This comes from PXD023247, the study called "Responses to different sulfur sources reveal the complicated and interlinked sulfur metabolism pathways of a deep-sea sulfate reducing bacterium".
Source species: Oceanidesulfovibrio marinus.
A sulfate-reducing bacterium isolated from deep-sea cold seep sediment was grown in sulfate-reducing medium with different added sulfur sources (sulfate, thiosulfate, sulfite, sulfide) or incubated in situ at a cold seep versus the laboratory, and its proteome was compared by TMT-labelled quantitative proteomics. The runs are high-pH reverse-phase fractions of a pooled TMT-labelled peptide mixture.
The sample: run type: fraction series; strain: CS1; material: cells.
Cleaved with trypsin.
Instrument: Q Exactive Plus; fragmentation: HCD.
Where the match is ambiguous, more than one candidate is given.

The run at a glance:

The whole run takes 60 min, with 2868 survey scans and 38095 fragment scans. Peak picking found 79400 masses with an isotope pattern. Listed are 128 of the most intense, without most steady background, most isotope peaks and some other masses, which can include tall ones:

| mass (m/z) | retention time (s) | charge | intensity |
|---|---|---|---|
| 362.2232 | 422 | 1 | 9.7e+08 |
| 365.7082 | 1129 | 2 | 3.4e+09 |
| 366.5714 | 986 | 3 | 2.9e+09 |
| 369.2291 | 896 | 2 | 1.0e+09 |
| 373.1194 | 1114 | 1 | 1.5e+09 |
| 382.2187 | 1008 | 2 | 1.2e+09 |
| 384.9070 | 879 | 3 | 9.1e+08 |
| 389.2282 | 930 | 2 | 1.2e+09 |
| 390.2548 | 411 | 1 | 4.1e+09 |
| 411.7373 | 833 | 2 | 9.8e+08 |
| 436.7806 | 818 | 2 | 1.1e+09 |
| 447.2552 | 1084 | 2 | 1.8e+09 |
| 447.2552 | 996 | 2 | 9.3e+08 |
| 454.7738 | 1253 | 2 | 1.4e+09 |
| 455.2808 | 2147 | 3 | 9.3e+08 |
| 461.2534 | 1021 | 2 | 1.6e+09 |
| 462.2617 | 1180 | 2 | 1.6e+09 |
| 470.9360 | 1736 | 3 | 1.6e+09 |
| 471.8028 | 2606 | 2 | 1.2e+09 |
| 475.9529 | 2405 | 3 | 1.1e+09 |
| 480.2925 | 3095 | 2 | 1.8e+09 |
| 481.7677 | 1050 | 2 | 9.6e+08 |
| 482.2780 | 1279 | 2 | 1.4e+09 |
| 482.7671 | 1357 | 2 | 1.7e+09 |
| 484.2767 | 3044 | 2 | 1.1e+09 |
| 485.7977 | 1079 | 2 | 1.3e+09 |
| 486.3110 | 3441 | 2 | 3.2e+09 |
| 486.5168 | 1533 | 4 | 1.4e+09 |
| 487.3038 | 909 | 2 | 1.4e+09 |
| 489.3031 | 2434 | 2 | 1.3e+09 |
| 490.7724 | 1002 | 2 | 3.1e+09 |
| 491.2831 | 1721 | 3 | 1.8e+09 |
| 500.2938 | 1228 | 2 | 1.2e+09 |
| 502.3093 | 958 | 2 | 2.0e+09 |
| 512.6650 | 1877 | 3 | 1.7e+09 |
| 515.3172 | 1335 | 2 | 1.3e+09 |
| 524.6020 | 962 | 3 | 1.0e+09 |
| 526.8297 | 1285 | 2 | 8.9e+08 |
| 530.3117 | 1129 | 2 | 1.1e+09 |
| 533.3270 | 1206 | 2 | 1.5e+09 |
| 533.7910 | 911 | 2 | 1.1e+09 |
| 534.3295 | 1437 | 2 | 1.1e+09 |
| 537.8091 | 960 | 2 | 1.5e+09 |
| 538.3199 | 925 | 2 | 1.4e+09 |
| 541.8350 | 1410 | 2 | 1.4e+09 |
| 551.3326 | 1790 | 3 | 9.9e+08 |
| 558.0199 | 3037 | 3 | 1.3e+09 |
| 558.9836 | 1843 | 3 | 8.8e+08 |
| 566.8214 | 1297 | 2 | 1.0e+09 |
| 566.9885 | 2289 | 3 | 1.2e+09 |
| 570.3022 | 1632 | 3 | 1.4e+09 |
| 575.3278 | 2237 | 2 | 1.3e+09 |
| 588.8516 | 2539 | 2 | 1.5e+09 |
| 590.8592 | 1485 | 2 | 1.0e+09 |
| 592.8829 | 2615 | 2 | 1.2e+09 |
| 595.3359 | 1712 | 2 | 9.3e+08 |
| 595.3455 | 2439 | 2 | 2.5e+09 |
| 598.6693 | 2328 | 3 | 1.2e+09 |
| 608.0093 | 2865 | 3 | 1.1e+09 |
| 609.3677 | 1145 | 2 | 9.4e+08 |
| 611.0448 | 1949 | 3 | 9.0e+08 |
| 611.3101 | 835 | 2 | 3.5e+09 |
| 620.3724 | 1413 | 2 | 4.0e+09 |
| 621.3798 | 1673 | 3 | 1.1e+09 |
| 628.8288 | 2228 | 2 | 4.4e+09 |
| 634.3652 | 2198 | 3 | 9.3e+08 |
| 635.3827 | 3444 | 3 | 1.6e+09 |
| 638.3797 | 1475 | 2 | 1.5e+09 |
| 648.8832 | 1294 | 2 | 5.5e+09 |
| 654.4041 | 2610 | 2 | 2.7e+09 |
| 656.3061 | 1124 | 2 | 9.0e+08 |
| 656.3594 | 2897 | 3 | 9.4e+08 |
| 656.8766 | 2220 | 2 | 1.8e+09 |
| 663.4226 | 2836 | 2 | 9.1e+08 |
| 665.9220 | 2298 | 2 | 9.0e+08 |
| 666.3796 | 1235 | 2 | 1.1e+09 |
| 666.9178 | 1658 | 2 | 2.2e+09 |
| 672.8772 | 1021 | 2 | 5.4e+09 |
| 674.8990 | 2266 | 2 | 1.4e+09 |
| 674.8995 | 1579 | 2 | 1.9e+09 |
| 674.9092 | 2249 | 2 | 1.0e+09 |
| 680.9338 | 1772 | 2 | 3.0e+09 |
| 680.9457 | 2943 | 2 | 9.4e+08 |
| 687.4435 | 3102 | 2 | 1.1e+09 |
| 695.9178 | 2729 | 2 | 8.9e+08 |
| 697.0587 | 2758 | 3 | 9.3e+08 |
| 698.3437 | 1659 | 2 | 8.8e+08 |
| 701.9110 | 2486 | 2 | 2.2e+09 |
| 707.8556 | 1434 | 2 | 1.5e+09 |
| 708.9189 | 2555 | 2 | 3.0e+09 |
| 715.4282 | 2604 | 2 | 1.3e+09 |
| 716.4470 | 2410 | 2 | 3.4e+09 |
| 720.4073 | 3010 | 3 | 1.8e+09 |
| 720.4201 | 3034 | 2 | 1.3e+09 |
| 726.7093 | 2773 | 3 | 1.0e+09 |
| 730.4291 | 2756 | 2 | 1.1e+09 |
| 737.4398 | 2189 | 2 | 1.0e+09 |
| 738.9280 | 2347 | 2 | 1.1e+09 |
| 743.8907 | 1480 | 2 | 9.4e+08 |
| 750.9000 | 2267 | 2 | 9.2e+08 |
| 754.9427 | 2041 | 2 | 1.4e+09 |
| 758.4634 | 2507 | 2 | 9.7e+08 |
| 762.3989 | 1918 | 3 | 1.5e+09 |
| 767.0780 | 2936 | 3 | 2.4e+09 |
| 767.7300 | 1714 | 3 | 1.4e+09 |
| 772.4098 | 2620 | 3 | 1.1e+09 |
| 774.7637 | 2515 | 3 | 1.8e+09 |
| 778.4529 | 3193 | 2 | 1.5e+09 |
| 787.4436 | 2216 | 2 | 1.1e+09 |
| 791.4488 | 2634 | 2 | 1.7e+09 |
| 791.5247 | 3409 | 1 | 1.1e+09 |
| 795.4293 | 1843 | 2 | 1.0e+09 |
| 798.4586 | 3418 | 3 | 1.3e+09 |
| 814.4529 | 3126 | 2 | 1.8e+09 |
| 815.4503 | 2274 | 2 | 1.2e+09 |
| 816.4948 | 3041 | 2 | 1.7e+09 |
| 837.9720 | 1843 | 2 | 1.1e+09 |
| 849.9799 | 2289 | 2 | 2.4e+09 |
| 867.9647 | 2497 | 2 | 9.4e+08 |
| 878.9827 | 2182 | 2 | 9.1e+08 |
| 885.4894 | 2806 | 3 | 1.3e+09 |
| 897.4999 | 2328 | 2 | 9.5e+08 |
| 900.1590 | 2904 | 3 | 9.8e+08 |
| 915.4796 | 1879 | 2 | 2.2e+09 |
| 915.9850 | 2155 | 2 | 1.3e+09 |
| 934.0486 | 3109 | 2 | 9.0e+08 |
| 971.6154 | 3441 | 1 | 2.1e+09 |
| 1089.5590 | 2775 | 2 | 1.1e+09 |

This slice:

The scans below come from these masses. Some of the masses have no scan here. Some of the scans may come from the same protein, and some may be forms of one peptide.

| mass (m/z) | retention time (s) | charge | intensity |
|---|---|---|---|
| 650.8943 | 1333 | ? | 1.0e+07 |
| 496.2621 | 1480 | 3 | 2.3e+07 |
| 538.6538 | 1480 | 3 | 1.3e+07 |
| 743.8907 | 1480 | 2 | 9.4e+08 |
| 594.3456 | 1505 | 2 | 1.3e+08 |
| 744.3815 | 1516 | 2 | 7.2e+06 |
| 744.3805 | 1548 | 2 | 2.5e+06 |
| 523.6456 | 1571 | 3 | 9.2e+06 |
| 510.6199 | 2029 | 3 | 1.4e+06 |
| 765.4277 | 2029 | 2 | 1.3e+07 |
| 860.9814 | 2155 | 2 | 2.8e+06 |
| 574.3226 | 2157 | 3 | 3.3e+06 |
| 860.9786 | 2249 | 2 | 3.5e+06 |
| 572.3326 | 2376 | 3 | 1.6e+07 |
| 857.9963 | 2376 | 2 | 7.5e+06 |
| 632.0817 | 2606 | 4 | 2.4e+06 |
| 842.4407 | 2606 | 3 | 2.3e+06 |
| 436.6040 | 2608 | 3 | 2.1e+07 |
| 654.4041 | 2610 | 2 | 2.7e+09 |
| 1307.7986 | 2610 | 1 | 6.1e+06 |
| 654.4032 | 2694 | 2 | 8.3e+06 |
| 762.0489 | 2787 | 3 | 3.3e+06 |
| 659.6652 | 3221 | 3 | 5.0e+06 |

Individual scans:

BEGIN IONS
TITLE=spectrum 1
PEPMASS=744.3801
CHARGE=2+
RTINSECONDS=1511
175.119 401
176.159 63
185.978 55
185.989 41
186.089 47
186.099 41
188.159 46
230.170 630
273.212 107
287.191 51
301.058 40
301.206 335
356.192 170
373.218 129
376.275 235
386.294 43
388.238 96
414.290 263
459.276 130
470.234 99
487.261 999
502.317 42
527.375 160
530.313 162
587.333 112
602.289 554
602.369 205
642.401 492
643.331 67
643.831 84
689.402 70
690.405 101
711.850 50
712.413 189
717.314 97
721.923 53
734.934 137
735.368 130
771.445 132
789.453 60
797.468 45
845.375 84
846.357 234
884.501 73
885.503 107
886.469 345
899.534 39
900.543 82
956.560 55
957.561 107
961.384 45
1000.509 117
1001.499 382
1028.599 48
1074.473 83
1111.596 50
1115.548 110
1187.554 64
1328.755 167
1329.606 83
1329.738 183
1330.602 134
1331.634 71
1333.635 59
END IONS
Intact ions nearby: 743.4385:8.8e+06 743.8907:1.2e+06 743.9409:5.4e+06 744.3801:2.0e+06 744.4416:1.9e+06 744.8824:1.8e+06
Identified fragments: [(175.119, "y1 +R"), (373.218, "y3 +PT"), (487.261, "y4 +N"), (602.289, "y5 +D"), (717.314, "y6 +N[Deamidated]"), (846.357, "y7 +E"), (961.384, "y8 +D"), (1074.473, "y9 +L"), (1187.554, "y10 +L"), (301.206, "b1 +[TMT6plex]-A"), (414.290, "b2 +L"), (527.375, "b3 +L"), (642.401, "b4 +D"), (771.445, "b5 +E"), (886.469, "b6 +N[Deamidated]"), (1001.499, "b7 +D"), (1115.548, "b8 +N"), (356.192, "y3-17"), (470.234, "y4-17"), (273.212, "a1"), (386.294, "a2"), (735.368, "precursor-18(2+)"), (230.170, "cleaved tag")]
Peptide call: [TMT6plex]-ALLDEN[Deamidated]DNPTR
Posterior probability: 0.99
Other possibilities: -

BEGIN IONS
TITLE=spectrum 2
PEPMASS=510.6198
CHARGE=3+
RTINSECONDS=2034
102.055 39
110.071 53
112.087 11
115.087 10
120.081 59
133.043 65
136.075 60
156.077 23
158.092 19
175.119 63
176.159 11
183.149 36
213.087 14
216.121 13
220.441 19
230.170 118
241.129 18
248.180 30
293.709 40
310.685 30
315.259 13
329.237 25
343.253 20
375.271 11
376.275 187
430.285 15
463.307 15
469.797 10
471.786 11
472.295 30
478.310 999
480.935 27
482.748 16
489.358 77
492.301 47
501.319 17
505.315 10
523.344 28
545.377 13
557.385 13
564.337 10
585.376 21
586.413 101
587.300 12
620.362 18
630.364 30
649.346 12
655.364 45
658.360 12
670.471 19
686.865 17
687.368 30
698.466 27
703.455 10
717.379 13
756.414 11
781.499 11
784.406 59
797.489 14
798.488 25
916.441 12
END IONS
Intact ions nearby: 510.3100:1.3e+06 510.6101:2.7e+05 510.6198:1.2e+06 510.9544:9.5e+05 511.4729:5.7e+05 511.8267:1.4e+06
Identified fragments: [(376.275, "y1 +K[TMT6plex]"), (489.358, "y2 +I"), (586.413, "y3 +P"), (293.709, "y3(2+)"), (329.237, "b1 +[TMT6plex]-V"), (492.301, "b2 +Y"), (655.364, "b3 +Y"), (784.406, "b4 +E"), (756.414, "a4"), (102.055, "immonium E"), (133.043, "immonium C(cam)"), (136.075, "immonium Y"), (230.170, "cleaved tag")]
Peptide call: [TMT6plex]-VYYEC[Carbamidomethyl]PIK[TMT6plex]
Posterior probability: 0.99
Other possibilities: -

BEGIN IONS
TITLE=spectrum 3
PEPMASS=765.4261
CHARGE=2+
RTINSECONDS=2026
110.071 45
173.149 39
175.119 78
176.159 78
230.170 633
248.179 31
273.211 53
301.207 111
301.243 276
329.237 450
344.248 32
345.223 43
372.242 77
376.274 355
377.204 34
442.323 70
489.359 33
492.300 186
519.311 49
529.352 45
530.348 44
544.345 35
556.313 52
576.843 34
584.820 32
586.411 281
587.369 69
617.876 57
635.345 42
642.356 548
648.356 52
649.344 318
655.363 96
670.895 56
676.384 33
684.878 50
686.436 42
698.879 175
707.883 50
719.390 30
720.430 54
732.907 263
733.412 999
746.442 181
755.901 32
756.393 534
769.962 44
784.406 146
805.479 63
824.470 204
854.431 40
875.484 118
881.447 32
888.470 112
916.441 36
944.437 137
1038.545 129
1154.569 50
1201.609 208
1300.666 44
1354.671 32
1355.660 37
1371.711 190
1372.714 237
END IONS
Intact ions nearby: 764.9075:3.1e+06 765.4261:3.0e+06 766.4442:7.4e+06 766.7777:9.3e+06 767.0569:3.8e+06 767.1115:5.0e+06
The same neutral mass as scan 2, in a different charge state and at about the same time. The peaks in common include that scan's b1, b2, b3, b4, y1, y2 and y3.
Identified fragments: [(376.274, "y1 +K[TMT6plex]"), (489.359, "y2 +I"), (586.411, "y3 +P"), (746.442, "y4 +C[Carbamidomethyl]"), (875.484, "y5 +E"), (1038.545, "y6 +Y"), (1201.609, "y7 +Y"), (329.237, "b1 +[TMT6plex]-V"), (492.300, "b2 +Y"), (655.363, "b3 +Y"), (784.406, "b4 +E"), (944.437, "b5 +C[Carbamidomethyl]"), (1154.569, "b7 +PI"), (301.243, "a1"), (916.441, "a5"), (230.170, "cleaved tag")]
Peptide call: [TMT6plex]-VYYEC[Carbamidomethyl]PIK[TMT6plex]
Posterior probability: 0.99
Other possibilities: -

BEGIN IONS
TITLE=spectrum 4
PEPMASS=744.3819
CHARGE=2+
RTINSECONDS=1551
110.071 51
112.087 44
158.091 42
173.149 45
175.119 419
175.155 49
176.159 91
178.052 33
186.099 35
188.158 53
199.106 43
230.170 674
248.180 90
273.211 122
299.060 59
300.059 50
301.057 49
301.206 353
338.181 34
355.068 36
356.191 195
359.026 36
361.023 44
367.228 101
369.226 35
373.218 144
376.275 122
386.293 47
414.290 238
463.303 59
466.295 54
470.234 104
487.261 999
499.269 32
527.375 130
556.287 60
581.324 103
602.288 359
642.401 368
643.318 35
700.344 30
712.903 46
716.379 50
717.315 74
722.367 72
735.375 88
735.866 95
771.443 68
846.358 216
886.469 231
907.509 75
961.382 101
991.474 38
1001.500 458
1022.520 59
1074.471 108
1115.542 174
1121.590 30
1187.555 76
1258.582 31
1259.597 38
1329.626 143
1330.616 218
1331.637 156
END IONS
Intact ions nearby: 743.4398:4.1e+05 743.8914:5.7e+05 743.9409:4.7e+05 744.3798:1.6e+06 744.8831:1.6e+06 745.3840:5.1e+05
Same precursor as scan 1. Shared peaks include that scan's y3, y4, y5, y6, y7, y8, y9 and y10.
Identified fragments: [(175.119, "y1 +R"), (373.218, "y3 +PT"), (487.261, "y4 +N"), (602.288, "y5 +D"), (717.315, "y6 +N[Deamidated]"), (846.358, "y7 +E"), (961.382, "y8 +D"), (1074.471, "y9 +L"), (1187.555, "y10 +L"), (301.206, "b1 +[TMT6plex]-A"), (414.290, "b2 +L"), (527.375, "b3 +L"), (642.401, "b4 +D"), (771.443, "b5 +E"), (886.469, "b6 +N[Deamidated]"), (1001.500, "b7 +D"), (1115.542, "b8 +N"), (158.091, "y1-17"), (356.191, "y3-17"), (470.234, "y4-17"), (273.211, "a1"), (386.293, "a2"), (735.375, "precursor-18(2+)"), (735.866, "precursor-17(2+)"), (199.106, "int PT"), (112.087, "immonium R-17"), (230.170, "cleaved tag")]
Peptide call: [TMT6plex]-ALLDEN[Deamidated]DNPTR
Posterior probability: 0.99
Other possibilities: -

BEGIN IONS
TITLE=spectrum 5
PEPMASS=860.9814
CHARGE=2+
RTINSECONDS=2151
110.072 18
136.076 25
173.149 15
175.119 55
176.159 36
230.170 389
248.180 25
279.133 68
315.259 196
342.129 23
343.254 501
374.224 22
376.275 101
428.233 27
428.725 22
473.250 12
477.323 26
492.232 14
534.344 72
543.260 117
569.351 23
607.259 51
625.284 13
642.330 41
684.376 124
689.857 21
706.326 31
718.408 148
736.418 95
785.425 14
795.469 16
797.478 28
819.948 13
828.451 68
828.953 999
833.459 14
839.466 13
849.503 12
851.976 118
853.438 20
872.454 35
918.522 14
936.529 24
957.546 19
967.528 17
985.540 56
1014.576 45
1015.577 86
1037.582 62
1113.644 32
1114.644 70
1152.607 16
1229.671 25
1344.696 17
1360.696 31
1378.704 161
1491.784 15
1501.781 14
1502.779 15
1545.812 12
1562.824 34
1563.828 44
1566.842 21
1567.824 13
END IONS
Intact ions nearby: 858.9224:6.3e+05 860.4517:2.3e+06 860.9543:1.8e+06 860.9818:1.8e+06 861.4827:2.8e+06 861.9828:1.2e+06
Identified fragments: [(376.275, "y1 +K[TMT6plex]"), (477.323, "y2 +T"), (534.344, "y3 +G"), (736.418, "y4 +W[Oxidation]"), (849.503, "y5 +I"), (936.529, "y6 +S"), (1037.582, "y7 +T"), (1152.607, "y8 +D"), (1378.704, "y10 +PE"), (689.857, "y10(2+)"), (343.254, "b1 +[TMT6plex]-L"), (569.351, "b3 +PE"), (684.376, "b4 +D"), (785.425, "b5 +T"), (872.454, "b6 +S"), (985.540, "b7 +I"), (718.408, "y4-18"), (918.522, "y6-18"), (1360.696, "y10-18"), (967.528, "b7-18"), (315.259, "a1"), (957.546, "a7"), (851.976, "precursor-18(2+)"), (342.129, "int PED"), (230.170, "cleaved tag")]
Peptide call: [TMT6plex]-LPEDTSIW[Oxidation]GTK[TMT6plex]
Posterior probability: 0.90
Other possibilities: -

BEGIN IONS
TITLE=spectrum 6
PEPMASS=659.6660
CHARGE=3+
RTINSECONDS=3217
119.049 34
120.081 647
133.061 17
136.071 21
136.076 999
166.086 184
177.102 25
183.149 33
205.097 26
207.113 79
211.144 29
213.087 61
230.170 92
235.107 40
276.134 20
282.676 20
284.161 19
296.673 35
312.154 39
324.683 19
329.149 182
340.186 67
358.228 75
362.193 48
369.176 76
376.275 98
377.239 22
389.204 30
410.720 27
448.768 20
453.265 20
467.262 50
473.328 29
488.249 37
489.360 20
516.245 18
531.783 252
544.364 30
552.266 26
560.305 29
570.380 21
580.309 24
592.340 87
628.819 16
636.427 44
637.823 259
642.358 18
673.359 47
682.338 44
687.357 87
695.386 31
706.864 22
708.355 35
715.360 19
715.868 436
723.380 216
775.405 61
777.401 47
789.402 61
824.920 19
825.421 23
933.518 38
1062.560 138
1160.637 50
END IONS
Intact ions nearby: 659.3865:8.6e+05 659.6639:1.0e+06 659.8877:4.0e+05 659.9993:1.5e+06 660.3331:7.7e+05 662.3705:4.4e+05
Identified fragments: [(166.086, "y1 +F"), (329.149, "y2 +Y"), (358.228, "b1 +[TMT6plex]-Q"), (592.340, "b3 +PH"), (296.673, "b3(2+)"), (723.380, "b4 +M"), (362.193, "b4(2+)"), (410.720, "b5(2+) +P"), (933.518, "b6 +I"), (467.262, "b6(2+)"), (1062.560, "b7 +E"), (531.783, "b7(2+)"), (580.309, "b8(2+) +P"), (637.823, "b9(2+) +D"), (687.357, "b10(2+) +V"), (715.868, "b11(2+) +G"), (789.402, "b12(2+) +F"), (824.920, "b13(2+) +A"), (628.819, "b9-18(2+)"), (706.864, "b11-18(2+)"), (695.386, "a4"), (177.102, "int GF-28"), (183.149, "int PI-28"), (205.097, "int GF"), (207.113, "int AY-28"), (211.144, "int PI"), (213.087, "int PD"), (235.107, "int AY"), (276.134, "int GFA"), (312.154, "int PDV"), (340.186, "int PIE"), (369.176, "int PDVG"), (516.245, "int PDVGF"), (552.266, "int PIEPD"), (120.081, "immonium F"), (136.076, "immonium Y"), (230.170, "cleaved tag"), (825.421, "b13(2+) 13C")]
Peptide call: [TMT6plex]-QPHMPIEPDVGFAYF
Posterior probability: 0.99
Other possibilities: -

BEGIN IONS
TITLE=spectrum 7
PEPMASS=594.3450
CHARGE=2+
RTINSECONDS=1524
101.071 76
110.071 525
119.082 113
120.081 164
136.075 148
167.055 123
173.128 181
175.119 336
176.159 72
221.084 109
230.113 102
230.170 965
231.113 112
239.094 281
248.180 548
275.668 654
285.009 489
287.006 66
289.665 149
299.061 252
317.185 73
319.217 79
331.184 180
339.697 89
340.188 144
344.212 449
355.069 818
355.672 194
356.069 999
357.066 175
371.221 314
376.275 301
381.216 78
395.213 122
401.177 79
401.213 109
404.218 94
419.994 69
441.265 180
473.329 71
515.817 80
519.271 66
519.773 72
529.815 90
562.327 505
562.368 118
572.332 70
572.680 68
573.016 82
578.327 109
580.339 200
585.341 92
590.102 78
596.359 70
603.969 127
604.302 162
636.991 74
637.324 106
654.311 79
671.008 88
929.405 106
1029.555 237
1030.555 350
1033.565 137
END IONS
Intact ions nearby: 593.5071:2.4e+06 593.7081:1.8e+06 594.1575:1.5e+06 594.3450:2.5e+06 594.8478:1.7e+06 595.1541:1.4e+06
Identified fragments: none made
Peptide call: no reliable match

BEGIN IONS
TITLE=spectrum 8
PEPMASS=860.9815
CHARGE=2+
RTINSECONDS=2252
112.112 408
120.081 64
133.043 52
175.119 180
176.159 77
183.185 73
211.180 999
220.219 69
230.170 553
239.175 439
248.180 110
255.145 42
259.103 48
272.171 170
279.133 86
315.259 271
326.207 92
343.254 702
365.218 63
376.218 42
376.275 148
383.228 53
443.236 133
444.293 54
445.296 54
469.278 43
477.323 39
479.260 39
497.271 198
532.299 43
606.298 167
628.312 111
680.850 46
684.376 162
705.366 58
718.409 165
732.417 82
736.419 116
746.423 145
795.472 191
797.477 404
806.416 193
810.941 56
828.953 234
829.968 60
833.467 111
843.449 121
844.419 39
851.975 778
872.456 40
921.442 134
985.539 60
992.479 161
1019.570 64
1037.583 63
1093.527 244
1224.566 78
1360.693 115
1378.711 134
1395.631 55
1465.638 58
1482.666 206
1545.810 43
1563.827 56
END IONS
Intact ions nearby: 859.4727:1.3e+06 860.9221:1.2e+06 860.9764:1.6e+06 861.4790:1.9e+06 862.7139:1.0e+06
Same precursor as scan 5, but 2 min later. The peaks in common include scan 5's b4, b6, b7, y1, y2, y4, y7 and y10.
Identified fragments: [(376.275, "y1 +K[TMT6plex]"), (477.323, "y2 +T"), (736.419, "y4 +W[Oxidation]G"), (1037.583, "y7 +TSI"), (1378.711, "y10 +PED"), (343.254, "b1 +[TMT6plex]-L"), (684.376, "b4 +PED"), (872.456, "b6 +TS"), (985.539, "b7 +I"), (718.409, "y4-18"), (1019.570, "y7-18"), (1360.693, "y10-18"), (680.850, "y10-18(2+)"), (315.259, "a1"), (851.975, "precursor-18(2+)"), (230.170, "cleaved tag")]
Peptide call: [TMT6plex]-LPEDTSIW[Oxidation]GTK[TMT6plex]
Posterior probability: 0.70
Other possibilities: other [0.30]

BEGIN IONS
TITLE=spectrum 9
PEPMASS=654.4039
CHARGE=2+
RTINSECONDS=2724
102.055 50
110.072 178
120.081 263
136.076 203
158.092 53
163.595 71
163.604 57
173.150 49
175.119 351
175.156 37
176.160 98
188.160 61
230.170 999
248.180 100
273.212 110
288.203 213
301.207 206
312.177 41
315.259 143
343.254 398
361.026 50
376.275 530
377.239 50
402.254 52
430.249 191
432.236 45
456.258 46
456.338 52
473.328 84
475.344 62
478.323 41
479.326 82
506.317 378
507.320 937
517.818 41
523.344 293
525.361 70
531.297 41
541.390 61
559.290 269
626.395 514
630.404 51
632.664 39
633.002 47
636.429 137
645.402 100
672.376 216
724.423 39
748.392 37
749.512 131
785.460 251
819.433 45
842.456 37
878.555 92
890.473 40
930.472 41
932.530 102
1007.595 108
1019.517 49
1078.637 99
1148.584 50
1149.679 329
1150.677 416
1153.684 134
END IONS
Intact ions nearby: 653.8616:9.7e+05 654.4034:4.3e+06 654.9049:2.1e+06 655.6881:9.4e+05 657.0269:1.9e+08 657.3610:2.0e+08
Identified fragments: [(376.275, "y1 +K[TMT6plex]"), (523.344, "y2 +F"), (636.429, "y3 +L"), (749.512, "y4 +L"), (878.555, "y5 +E"), (1007.595, "y6 +E"), (301.207, "b1 +[TMT6plex]-A"), (430.249, "b2 +E"), (559.290, "b3 +E"), (672.376, "b4 +L"), (785.460, "b5 +L"), (932.530, "b6 +F"), (506.317, "y2-17"), (273.212, "a1"), (402.254, "a2"), (531.297, "a3"), (645.402, "precursor-18(2+)"), (102.055, "immonium E"), (120.081, "immonium F"), (230.170, "cleaved tag")]
Peptide call: [TMT6plex]-AEELLFK[TMT6plex]
Posterior probability: 0.99
Other possibilities: -

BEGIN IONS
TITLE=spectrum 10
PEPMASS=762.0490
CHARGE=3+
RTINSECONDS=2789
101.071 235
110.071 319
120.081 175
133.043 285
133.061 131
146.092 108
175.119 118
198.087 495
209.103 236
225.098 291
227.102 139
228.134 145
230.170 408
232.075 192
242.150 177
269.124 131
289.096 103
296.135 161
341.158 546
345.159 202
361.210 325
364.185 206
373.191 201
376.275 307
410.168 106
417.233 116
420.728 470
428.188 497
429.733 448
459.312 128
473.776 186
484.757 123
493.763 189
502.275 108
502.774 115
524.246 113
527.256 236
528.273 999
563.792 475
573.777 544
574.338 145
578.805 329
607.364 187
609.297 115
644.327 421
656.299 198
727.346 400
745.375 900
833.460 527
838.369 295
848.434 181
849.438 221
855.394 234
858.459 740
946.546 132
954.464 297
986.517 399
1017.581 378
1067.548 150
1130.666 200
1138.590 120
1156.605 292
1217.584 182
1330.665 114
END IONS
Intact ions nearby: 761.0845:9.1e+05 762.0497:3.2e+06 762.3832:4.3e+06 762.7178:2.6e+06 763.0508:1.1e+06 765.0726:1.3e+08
Identified fragments: [(133.061, "y1 +N"), (341.158, "y3 +HA"), (428.188, "y4 +S"), (527.256, "y5 +V"), (656.299, "y6 +E"), (855.394, "y8 +QA"), (954.464, "y9 +V"), (1067.548, "y10 +L"), (1138.590, "y11 +A"), (361.210, "b1 +[TMT6plex]-M"), (644.327, "b4 +PAD"), (745.375, "b5 +T"), (858.459, "b6 +L"), (986.517, "b7 +Q"), (1217.584, "b9 +C[Carbamidomethyl]A"), (1330.665, "b10 +L"), (838.369, "y8-17"), (296.135, "int SHA"), (345.159, "int C[Carbamidomethyl]AL"), (101.071, "immonium Q"), (110.071, "immonium H"), (133.043, "immonium C(cam)"), (230.170, "cleaved tag")]
Peptide call: [TMT6plex]-MPADTLQC[Carbamidomethyl]ALVQAEVSHAN
Posterior probability: 0.99
Other possibilities: -

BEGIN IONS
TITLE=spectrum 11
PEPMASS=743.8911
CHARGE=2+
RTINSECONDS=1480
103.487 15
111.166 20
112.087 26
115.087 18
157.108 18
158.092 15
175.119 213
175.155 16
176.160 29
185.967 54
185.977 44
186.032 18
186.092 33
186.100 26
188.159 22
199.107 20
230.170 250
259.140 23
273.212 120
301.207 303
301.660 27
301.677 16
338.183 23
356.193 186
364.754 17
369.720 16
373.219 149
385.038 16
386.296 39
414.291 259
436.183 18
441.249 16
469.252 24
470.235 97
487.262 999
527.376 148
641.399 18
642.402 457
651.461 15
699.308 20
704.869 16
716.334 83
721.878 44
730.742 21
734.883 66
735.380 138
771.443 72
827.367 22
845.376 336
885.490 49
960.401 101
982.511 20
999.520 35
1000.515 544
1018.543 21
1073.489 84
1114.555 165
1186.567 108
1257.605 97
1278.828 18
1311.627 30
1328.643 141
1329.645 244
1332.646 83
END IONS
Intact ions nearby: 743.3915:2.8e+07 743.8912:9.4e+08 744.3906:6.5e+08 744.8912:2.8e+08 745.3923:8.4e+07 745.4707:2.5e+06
Against scan 1, this peptide measures about 0.98 Da lighter. Recurring here: that scan's b1, b2, b3, b4, b5, y1, y3 and y4. Moved by the same mass: that scan's b6 to 885.490, b7 to 1000.515, b8 to 1114.555, y6 to 716.334, y7 to 845.376.
Identified fragments: [(175.119, "y1 +R"), (373.219, "y3 +PT"), (487.262, "y4 +N"), (716.334, "y6 +ND"), (845.376, "y7 +E"), (960.401, "y8 +D"), (1073.489, "y9 +L"), (1186.567, "y10 +L"), (301.207, "b1 +[TMT6plex]-A"), (414.291, "b2 +L"), (527.376, "b3 +L"), (642.402, "b4 +D"), (771.443, "b5 +E"), (885.490, "b6 +N"), (1000.515, "b7 +D"), (1114.555, "b8 +N"), (157.108, "y1-18"), (158.092, "y1-17"), (259.140, "y2-17"), (356.193, "y3-17"), (469.252, "y4-18"), (470.235, "y4-17"), (699.308, "y6-17"), (827.367, "y7-18"), (982.511, "b7-18"), (273.212, "a1"), (386.296, "a2"), (734.883, "precursor-18(2+)"), (735.380, "precursor-17(2+)"), (199.107, "int PT"), (112.087, "immonium R-17"), (230.170, "cleaved tag")]
Peptide call: [TMT6plex]-ALLDENDNPTR
Posterior probability: 0.99
Other possibilities: -

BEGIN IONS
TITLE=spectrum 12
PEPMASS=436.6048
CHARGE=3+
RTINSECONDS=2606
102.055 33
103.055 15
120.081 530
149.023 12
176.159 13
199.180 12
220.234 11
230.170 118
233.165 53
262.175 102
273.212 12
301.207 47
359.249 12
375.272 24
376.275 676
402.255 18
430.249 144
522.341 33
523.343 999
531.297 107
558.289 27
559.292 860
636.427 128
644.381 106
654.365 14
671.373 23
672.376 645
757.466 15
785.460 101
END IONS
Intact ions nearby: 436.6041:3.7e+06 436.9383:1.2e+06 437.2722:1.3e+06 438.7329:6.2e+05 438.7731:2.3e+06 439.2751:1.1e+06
Same neutral mass as scan 9, in a different charge state, but 2 min earlier. Shared peaks include scan 9's b1, b2, b3, b4, b5, y1, y2 and y3.
Identified fragments: [(376.275, "y1 +K[TMT6plex]"), (523.343, "y2 +F"), (262.175, "y2(2+)"), (636.427, "y3 +L"), (301.207, "b1 +[TMT6plex]-A"), (430.249, "b2 +E"), (559.292, "b3 +E"), (672.376, "b4 +L"), (785.460, "b5 +L"), (359.249, "y1-17"), (654.365, "b4-18"), (273.212, "a1"), (402.255, "a2"), (531.297, "a3"), (644.381, "a4"), (757.466, "a5"), (102.055, "immonium E"), (120.081, "immonium F"), (230.170, "cleaved tag")]
Peptide call: [TMT6plex]-AEELLFK[TMT6plex]
Posterior probability: 0.99
Other possibilities: -

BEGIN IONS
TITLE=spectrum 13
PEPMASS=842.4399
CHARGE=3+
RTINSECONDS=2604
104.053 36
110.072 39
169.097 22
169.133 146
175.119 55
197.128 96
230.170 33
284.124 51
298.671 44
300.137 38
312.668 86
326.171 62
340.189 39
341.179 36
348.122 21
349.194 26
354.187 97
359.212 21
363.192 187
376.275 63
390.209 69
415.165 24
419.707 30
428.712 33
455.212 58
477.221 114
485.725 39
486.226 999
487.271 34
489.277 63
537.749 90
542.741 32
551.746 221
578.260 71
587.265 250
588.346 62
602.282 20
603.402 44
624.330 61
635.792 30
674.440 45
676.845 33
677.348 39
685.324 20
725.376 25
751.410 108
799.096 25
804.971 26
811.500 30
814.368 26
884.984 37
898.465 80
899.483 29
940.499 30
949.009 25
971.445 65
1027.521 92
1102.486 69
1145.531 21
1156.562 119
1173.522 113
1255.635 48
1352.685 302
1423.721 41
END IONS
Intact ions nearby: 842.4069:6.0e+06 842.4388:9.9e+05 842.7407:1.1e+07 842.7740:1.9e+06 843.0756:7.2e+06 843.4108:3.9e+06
Identified fragments: [(376.275, "y1 +K[TMT6plex]"), (603.402, "y3 +NI"), (674.440, "y4 +A"), (811.500, "y5 +H"), (804.971, "y13(2+)"), (884.984, "y14(2+) +C[Carbamidomethyl]"), (949.009, "y15(2+) +Q"), (300.137, "b3 +MPA"), (415.165, "b4 +D"), (940.499, "y15-17(2+)"), (104.053, "immonium M"), (110.072, "immonium H"), (230.170, "cleaved tag")]
Peptide call: MPADTLQC[Carbamidomethyl]ALVQAEVSHANIK[TMT6plex]
Posterior probability: 0.90
Other possibilities: -

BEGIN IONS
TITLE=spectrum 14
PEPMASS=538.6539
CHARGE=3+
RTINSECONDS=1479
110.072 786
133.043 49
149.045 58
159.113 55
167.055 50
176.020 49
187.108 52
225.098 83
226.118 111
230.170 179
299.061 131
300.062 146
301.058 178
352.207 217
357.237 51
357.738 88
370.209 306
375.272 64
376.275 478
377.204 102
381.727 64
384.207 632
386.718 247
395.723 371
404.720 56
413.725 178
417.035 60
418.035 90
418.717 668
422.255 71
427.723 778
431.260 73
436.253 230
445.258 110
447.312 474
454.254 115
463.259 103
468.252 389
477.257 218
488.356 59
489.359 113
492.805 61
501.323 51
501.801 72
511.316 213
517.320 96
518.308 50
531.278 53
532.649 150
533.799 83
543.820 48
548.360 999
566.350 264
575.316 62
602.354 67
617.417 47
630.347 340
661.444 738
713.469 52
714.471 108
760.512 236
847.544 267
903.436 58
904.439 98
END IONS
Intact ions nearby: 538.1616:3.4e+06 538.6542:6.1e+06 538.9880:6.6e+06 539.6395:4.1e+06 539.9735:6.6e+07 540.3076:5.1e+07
Identified fragments: [(376.275, "y1 +K[TMT6plex]"), (447.312, "y2 +A"), (548.360, "y3 +T"), (661.444, "y4 +L"), (760.512, "y5 +V"), (847.544, "y6 +S"), (492.805, "y7(2+) +H"), (377.204, "b1 +[TMT6plex]-M[Oxidation]"), (531.278, "b3 +PG"), (630.347, "b4 +V"), (384.207, "b5(2+) +H"), (427.723, "b6(2+) +S"), (477.257, "b7(2+) +V"), (533.799, "b8(2+) +L"), (566.350, "b4-64"), (418.717, "b6-18(2+)"), (468.252, "b7-18(2+)"), (575.316, "b9-18(2+)"), (602.354, "a4"), (517.320, "precursor-64(3+)"), (532.649, "precursor-18(3+)"), (159.113, "int SV-28"), (187.108, "int SV"), (225.098, "int HS"), (110.072, "immonium H"), (230.170, "cleaved tag")]
Peptide call: [TMT6plex]-M[Oxidation]PGVHSVLTAK[TMT6plex]
Posterior probability: 0.99
Other possibilities: -

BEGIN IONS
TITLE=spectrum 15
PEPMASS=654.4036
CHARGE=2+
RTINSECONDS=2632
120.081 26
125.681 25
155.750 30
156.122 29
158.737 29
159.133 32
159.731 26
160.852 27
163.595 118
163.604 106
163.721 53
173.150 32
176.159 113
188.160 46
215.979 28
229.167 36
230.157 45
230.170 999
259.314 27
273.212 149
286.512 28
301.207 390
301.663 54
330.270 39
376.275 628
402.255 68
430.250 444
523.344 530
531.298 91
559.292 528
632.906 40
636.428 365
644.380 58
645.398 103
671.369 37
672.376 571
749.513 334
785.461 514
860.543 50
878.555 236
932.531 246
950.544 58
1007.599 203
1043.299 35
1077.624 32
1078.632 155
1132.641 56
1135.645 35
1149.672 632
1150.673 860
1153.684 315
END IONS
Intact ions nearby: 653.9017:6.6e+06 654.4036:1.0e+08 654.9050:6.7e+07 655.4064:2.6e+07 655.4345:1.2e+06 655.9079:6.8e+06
Same neutral mass as scan 12, at another charge and at about the same time. The peaks in common include scan 12's b1, b2, b3, b4, b5, y1, y2 and y3.
Identified fragments: [(376.275, "y1 +K[TMT6plex]"), (523.344, "y2 +F"), (636.428, "y3 +L"), (749.513, "y4 +L"), (878.555, "y5 +E"), (1007.599, "y6 +E"), (301.207, "b1 +[TMT6plex]-A"), (430.250, "b2 +E"), (559.292, "b3 +E"), (672.376, "b4 +L"), (785.461, "b5 +L"), (932.531, "b6 +F"), (860.543, "y5-18"), (273.212, "a1"), (402.255, "a2"), (531.298, "a3"), (644.380, "a4"), (645.398, "precursor-18(2+)"), (120.081, "immonium F"), (230.170, "cleaved tag")]
Peptide call: [TMT6plex]-AEELLFK[TMT6plex]
Posterior probability: 0.99
Other possibilities: -

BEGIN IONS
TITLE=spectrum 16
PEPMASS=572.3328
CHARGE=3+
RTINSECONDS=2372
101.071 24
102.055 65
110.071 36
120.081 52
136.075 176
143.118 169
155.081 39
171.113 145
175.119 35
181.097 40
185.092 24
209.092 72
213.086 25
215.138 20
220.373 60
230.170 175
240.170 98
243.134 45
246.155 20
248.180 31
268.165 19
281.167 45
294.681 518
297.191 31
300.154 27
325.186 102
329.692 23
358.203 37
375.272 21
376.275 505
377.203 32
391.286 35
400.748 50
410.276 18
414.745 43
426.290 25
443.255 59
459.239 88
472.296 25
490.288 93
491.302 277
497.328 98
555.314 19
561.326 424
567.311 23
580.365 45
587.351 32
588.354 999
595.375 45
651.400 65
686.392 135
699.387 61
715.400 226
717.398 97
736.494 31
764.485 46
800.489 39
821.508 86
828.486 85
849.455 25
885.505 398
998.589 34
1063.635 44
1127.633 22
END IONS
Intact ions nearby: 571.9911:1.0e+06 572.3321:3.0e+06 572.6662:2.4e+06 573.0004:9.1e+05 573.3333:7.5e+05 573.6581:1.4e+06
Identified fragments: [(376.275, "y1 +K[TMT6plex]"), (491.302, "y2 +D"), (246.155, "y2(2+)"), (588.354, "y3 +P"), (294.681, "y3(2+)"), (717.398, "y4 +E"), (377.203, "b1 +[TMT6plex]-M[Oxidation]"), (490.288, "b2 +I"), (561.326, "b3 +A"), (715.400, "b5 +PG"), (828.486, "b6 +I"), (885.505, "b7 +G"), (998.589, "b8 +L"), (1127.633, "b9 +E"), (699.387, "y4-18"), (426.290, "b2-64"), (497.328, "b3-64"), (651.400, "b5-64"), (764.485, "b6-64"), (821.508, "b7-64"), (1063.635, "b9-64"), (800.489, "a6"), (143.118, "int GI-28"), (155.081, "int PG"), (171.113, "int GI"), (185.092, "int PD-28"), (213.086, "int PD"), (215.138, "int LE-28"), (243.134, "int LE"), (268.165, "int PGI"), (300.154, "int GLE"), (325.186, "int PGIG"), (567.311, "int PGIGLE"), (102.055, "immonium E"), (230.170, "cleaved tag")]
Peptide call: [TMT6plex]-M[Oxidation]IAPGIGLEPDK[TMT6plex]
Posterior probability: 0.99
Other possibilities: -

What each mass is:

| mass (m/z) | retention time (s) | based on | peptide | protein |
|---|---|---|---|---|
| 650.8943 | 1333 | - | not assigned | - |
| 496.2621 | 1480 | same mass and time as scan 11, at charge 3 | [TMT6plex]-ALLDENDNPTR | 2Fe-2S iron-sulfur cluster binding domain-containing protein (A0ABX6NH41) |
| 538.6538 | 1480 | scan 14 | [TMT6plex]-M[Oxidation]PGVHSVLTAK[TMT6plex] | 2Fe-2S iron-sulfur cluster binding domain-containing protein (A0ABX6NH41) |
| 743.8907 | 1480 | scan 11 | [TMT6plex]-ALLDENDNPTR | 2Fe-2S iron-sulfur cluster binding domain-containing protein (A0ABX6NH41) |
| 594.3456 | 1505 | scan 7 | not assigned | - |
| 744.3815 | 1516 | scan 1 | [TMT6plex]-ALLDEN[Deamidated]DNPTR | 2Fe-2S iron-sulfur cluster binding domain-containing protein (A0ABX6NH41) |
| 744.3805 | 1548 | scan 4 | [TMT6plex]-ALLDEN[Deamidated]DNPTR | 2Fe-2S iron-sulfur cluster binding domain-containing protein (A0ABX6NH41) |
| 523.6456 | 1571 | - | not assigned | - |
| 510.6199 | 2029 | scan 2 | [TMT6plex]-VYYEC[Carbamidomethyl]PIK[TMT6plex] | 2Fe-2S iron-sulfur cluster binding domain-containing protein (A0ABX6NH41) |
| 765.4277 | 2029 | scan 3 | [TMT6plex]-VYYEC[Carbamidomethyl]PIK[TMT6plex] | 2Fe-2S iron-sulfur cluster binding domain-containing protein (A0ABX6NH41) |
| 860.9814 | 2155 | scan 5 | [TMT6plex]-LPEDTSIW[Oxidation]GTK[TMT6plex] | 2Fe-2S iron-sulfur cluster binding domain-containing protein (A0ABX6NH41) |
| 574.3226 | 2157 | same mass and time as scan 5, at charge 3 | [TMT6plex]-LPEDTSIW[Oxidation]GTK[TMT6plex] | 2Fe-2S iron-sulfur cluster binding domain-containing protein (A0ABX6NH41) |
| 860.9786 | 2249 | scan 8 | [TMT6plex]-LPEDTSIW[Oxidation]GTK[TMT6plex] (uncertain) | 2Fe-2S iron-sulfur cluster binding domain-containing protein (A0ABX6NH41), if the peptide is right |
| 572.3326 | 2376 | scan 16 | [TMT6plex]-M[Oxidation]IAPGIGLEPDK[TMT6plex] | 2Fe-2S iron-sulfur cluster binding domain-containing protein (A0ABX6NH41) |
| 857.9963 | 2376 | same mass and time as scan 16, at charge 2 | [TMT6plex]-M[Oxidation]IAPGIGLEPDK[TMT6plex] | 2Fe-2S iron-sulfur cluster binding domain-containing protein (A0ABX6NH41) |
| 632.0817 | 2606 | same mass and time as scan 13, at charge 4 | MPADTLQC[Carbamidomethyl]ALVQAEVSHANIK[TMT6plex] | 2Fe-2S iron-sulfur cluster binding domain-containing protein (A0ABX6NH41) |
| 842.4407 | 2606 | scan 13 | MPADTLQC[Carbamidomethyl]ALVQAEVSHANIK[TMT6plex] | 2Fe-2S iron-sulfur cluster binding domain-containing protein (A0ABX6NH41) |
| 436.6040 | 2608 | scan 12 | [TMT6plex]-AEELLFK[TMT6plex] | 2Fe-2S iron-sulfur cluster binding domain-containing protein (A0ABX6NH41) |
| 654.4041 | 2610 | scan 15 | [TMT6plex]-AEELLFK[TMT6plex] | 2Fe-2S iron-sulfur cluster binding domain-containing protein (A0ABX6NH41) |
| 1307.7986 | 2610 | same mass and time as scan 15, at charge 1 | [TMT6plex]-AEELLFK[TMT6plex] | 2Fe-2S iron-sulfur cluster binding domain-containing protein (A0ABX6NH41) |
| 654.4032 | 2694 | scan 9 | [TMT6plex]-AEELLFK[TMT6plex] | 2Fe-2S iron-sulfur cluster binding domain-containing protein (A0ABX6NH41) |
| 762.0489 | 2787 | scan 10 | [TMT6plex]-MPADTLQC[Carbamidomethyl]ALVQAEVSHAN | 2Fe-2S iron-sulfur cluster binding domain-containing protein (A0ABX6NH41) |
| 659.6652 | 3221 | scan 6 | [TMT6plex]-QPHMPIEPDVGFAYF | 2Fe-2S iron-sulfur cluster binding domain-containing protein (A0ABX6NH41) |

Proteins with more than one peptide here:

- Scans 1, 2, 3, 4, 5, 6, 9, 10, 11, 12, 13, 14, 15 and 16: 9 peptides of 2Fe-2S iron-sulfur cluster binding domain-containing protein (E8L03_11880, A0ABX6NH41). These scans cover residues 113-123, 162-179, 203-223, 233-243, 331-338, 363-377 and 398-409 of its 907 residues. Scan 8 may belong here too.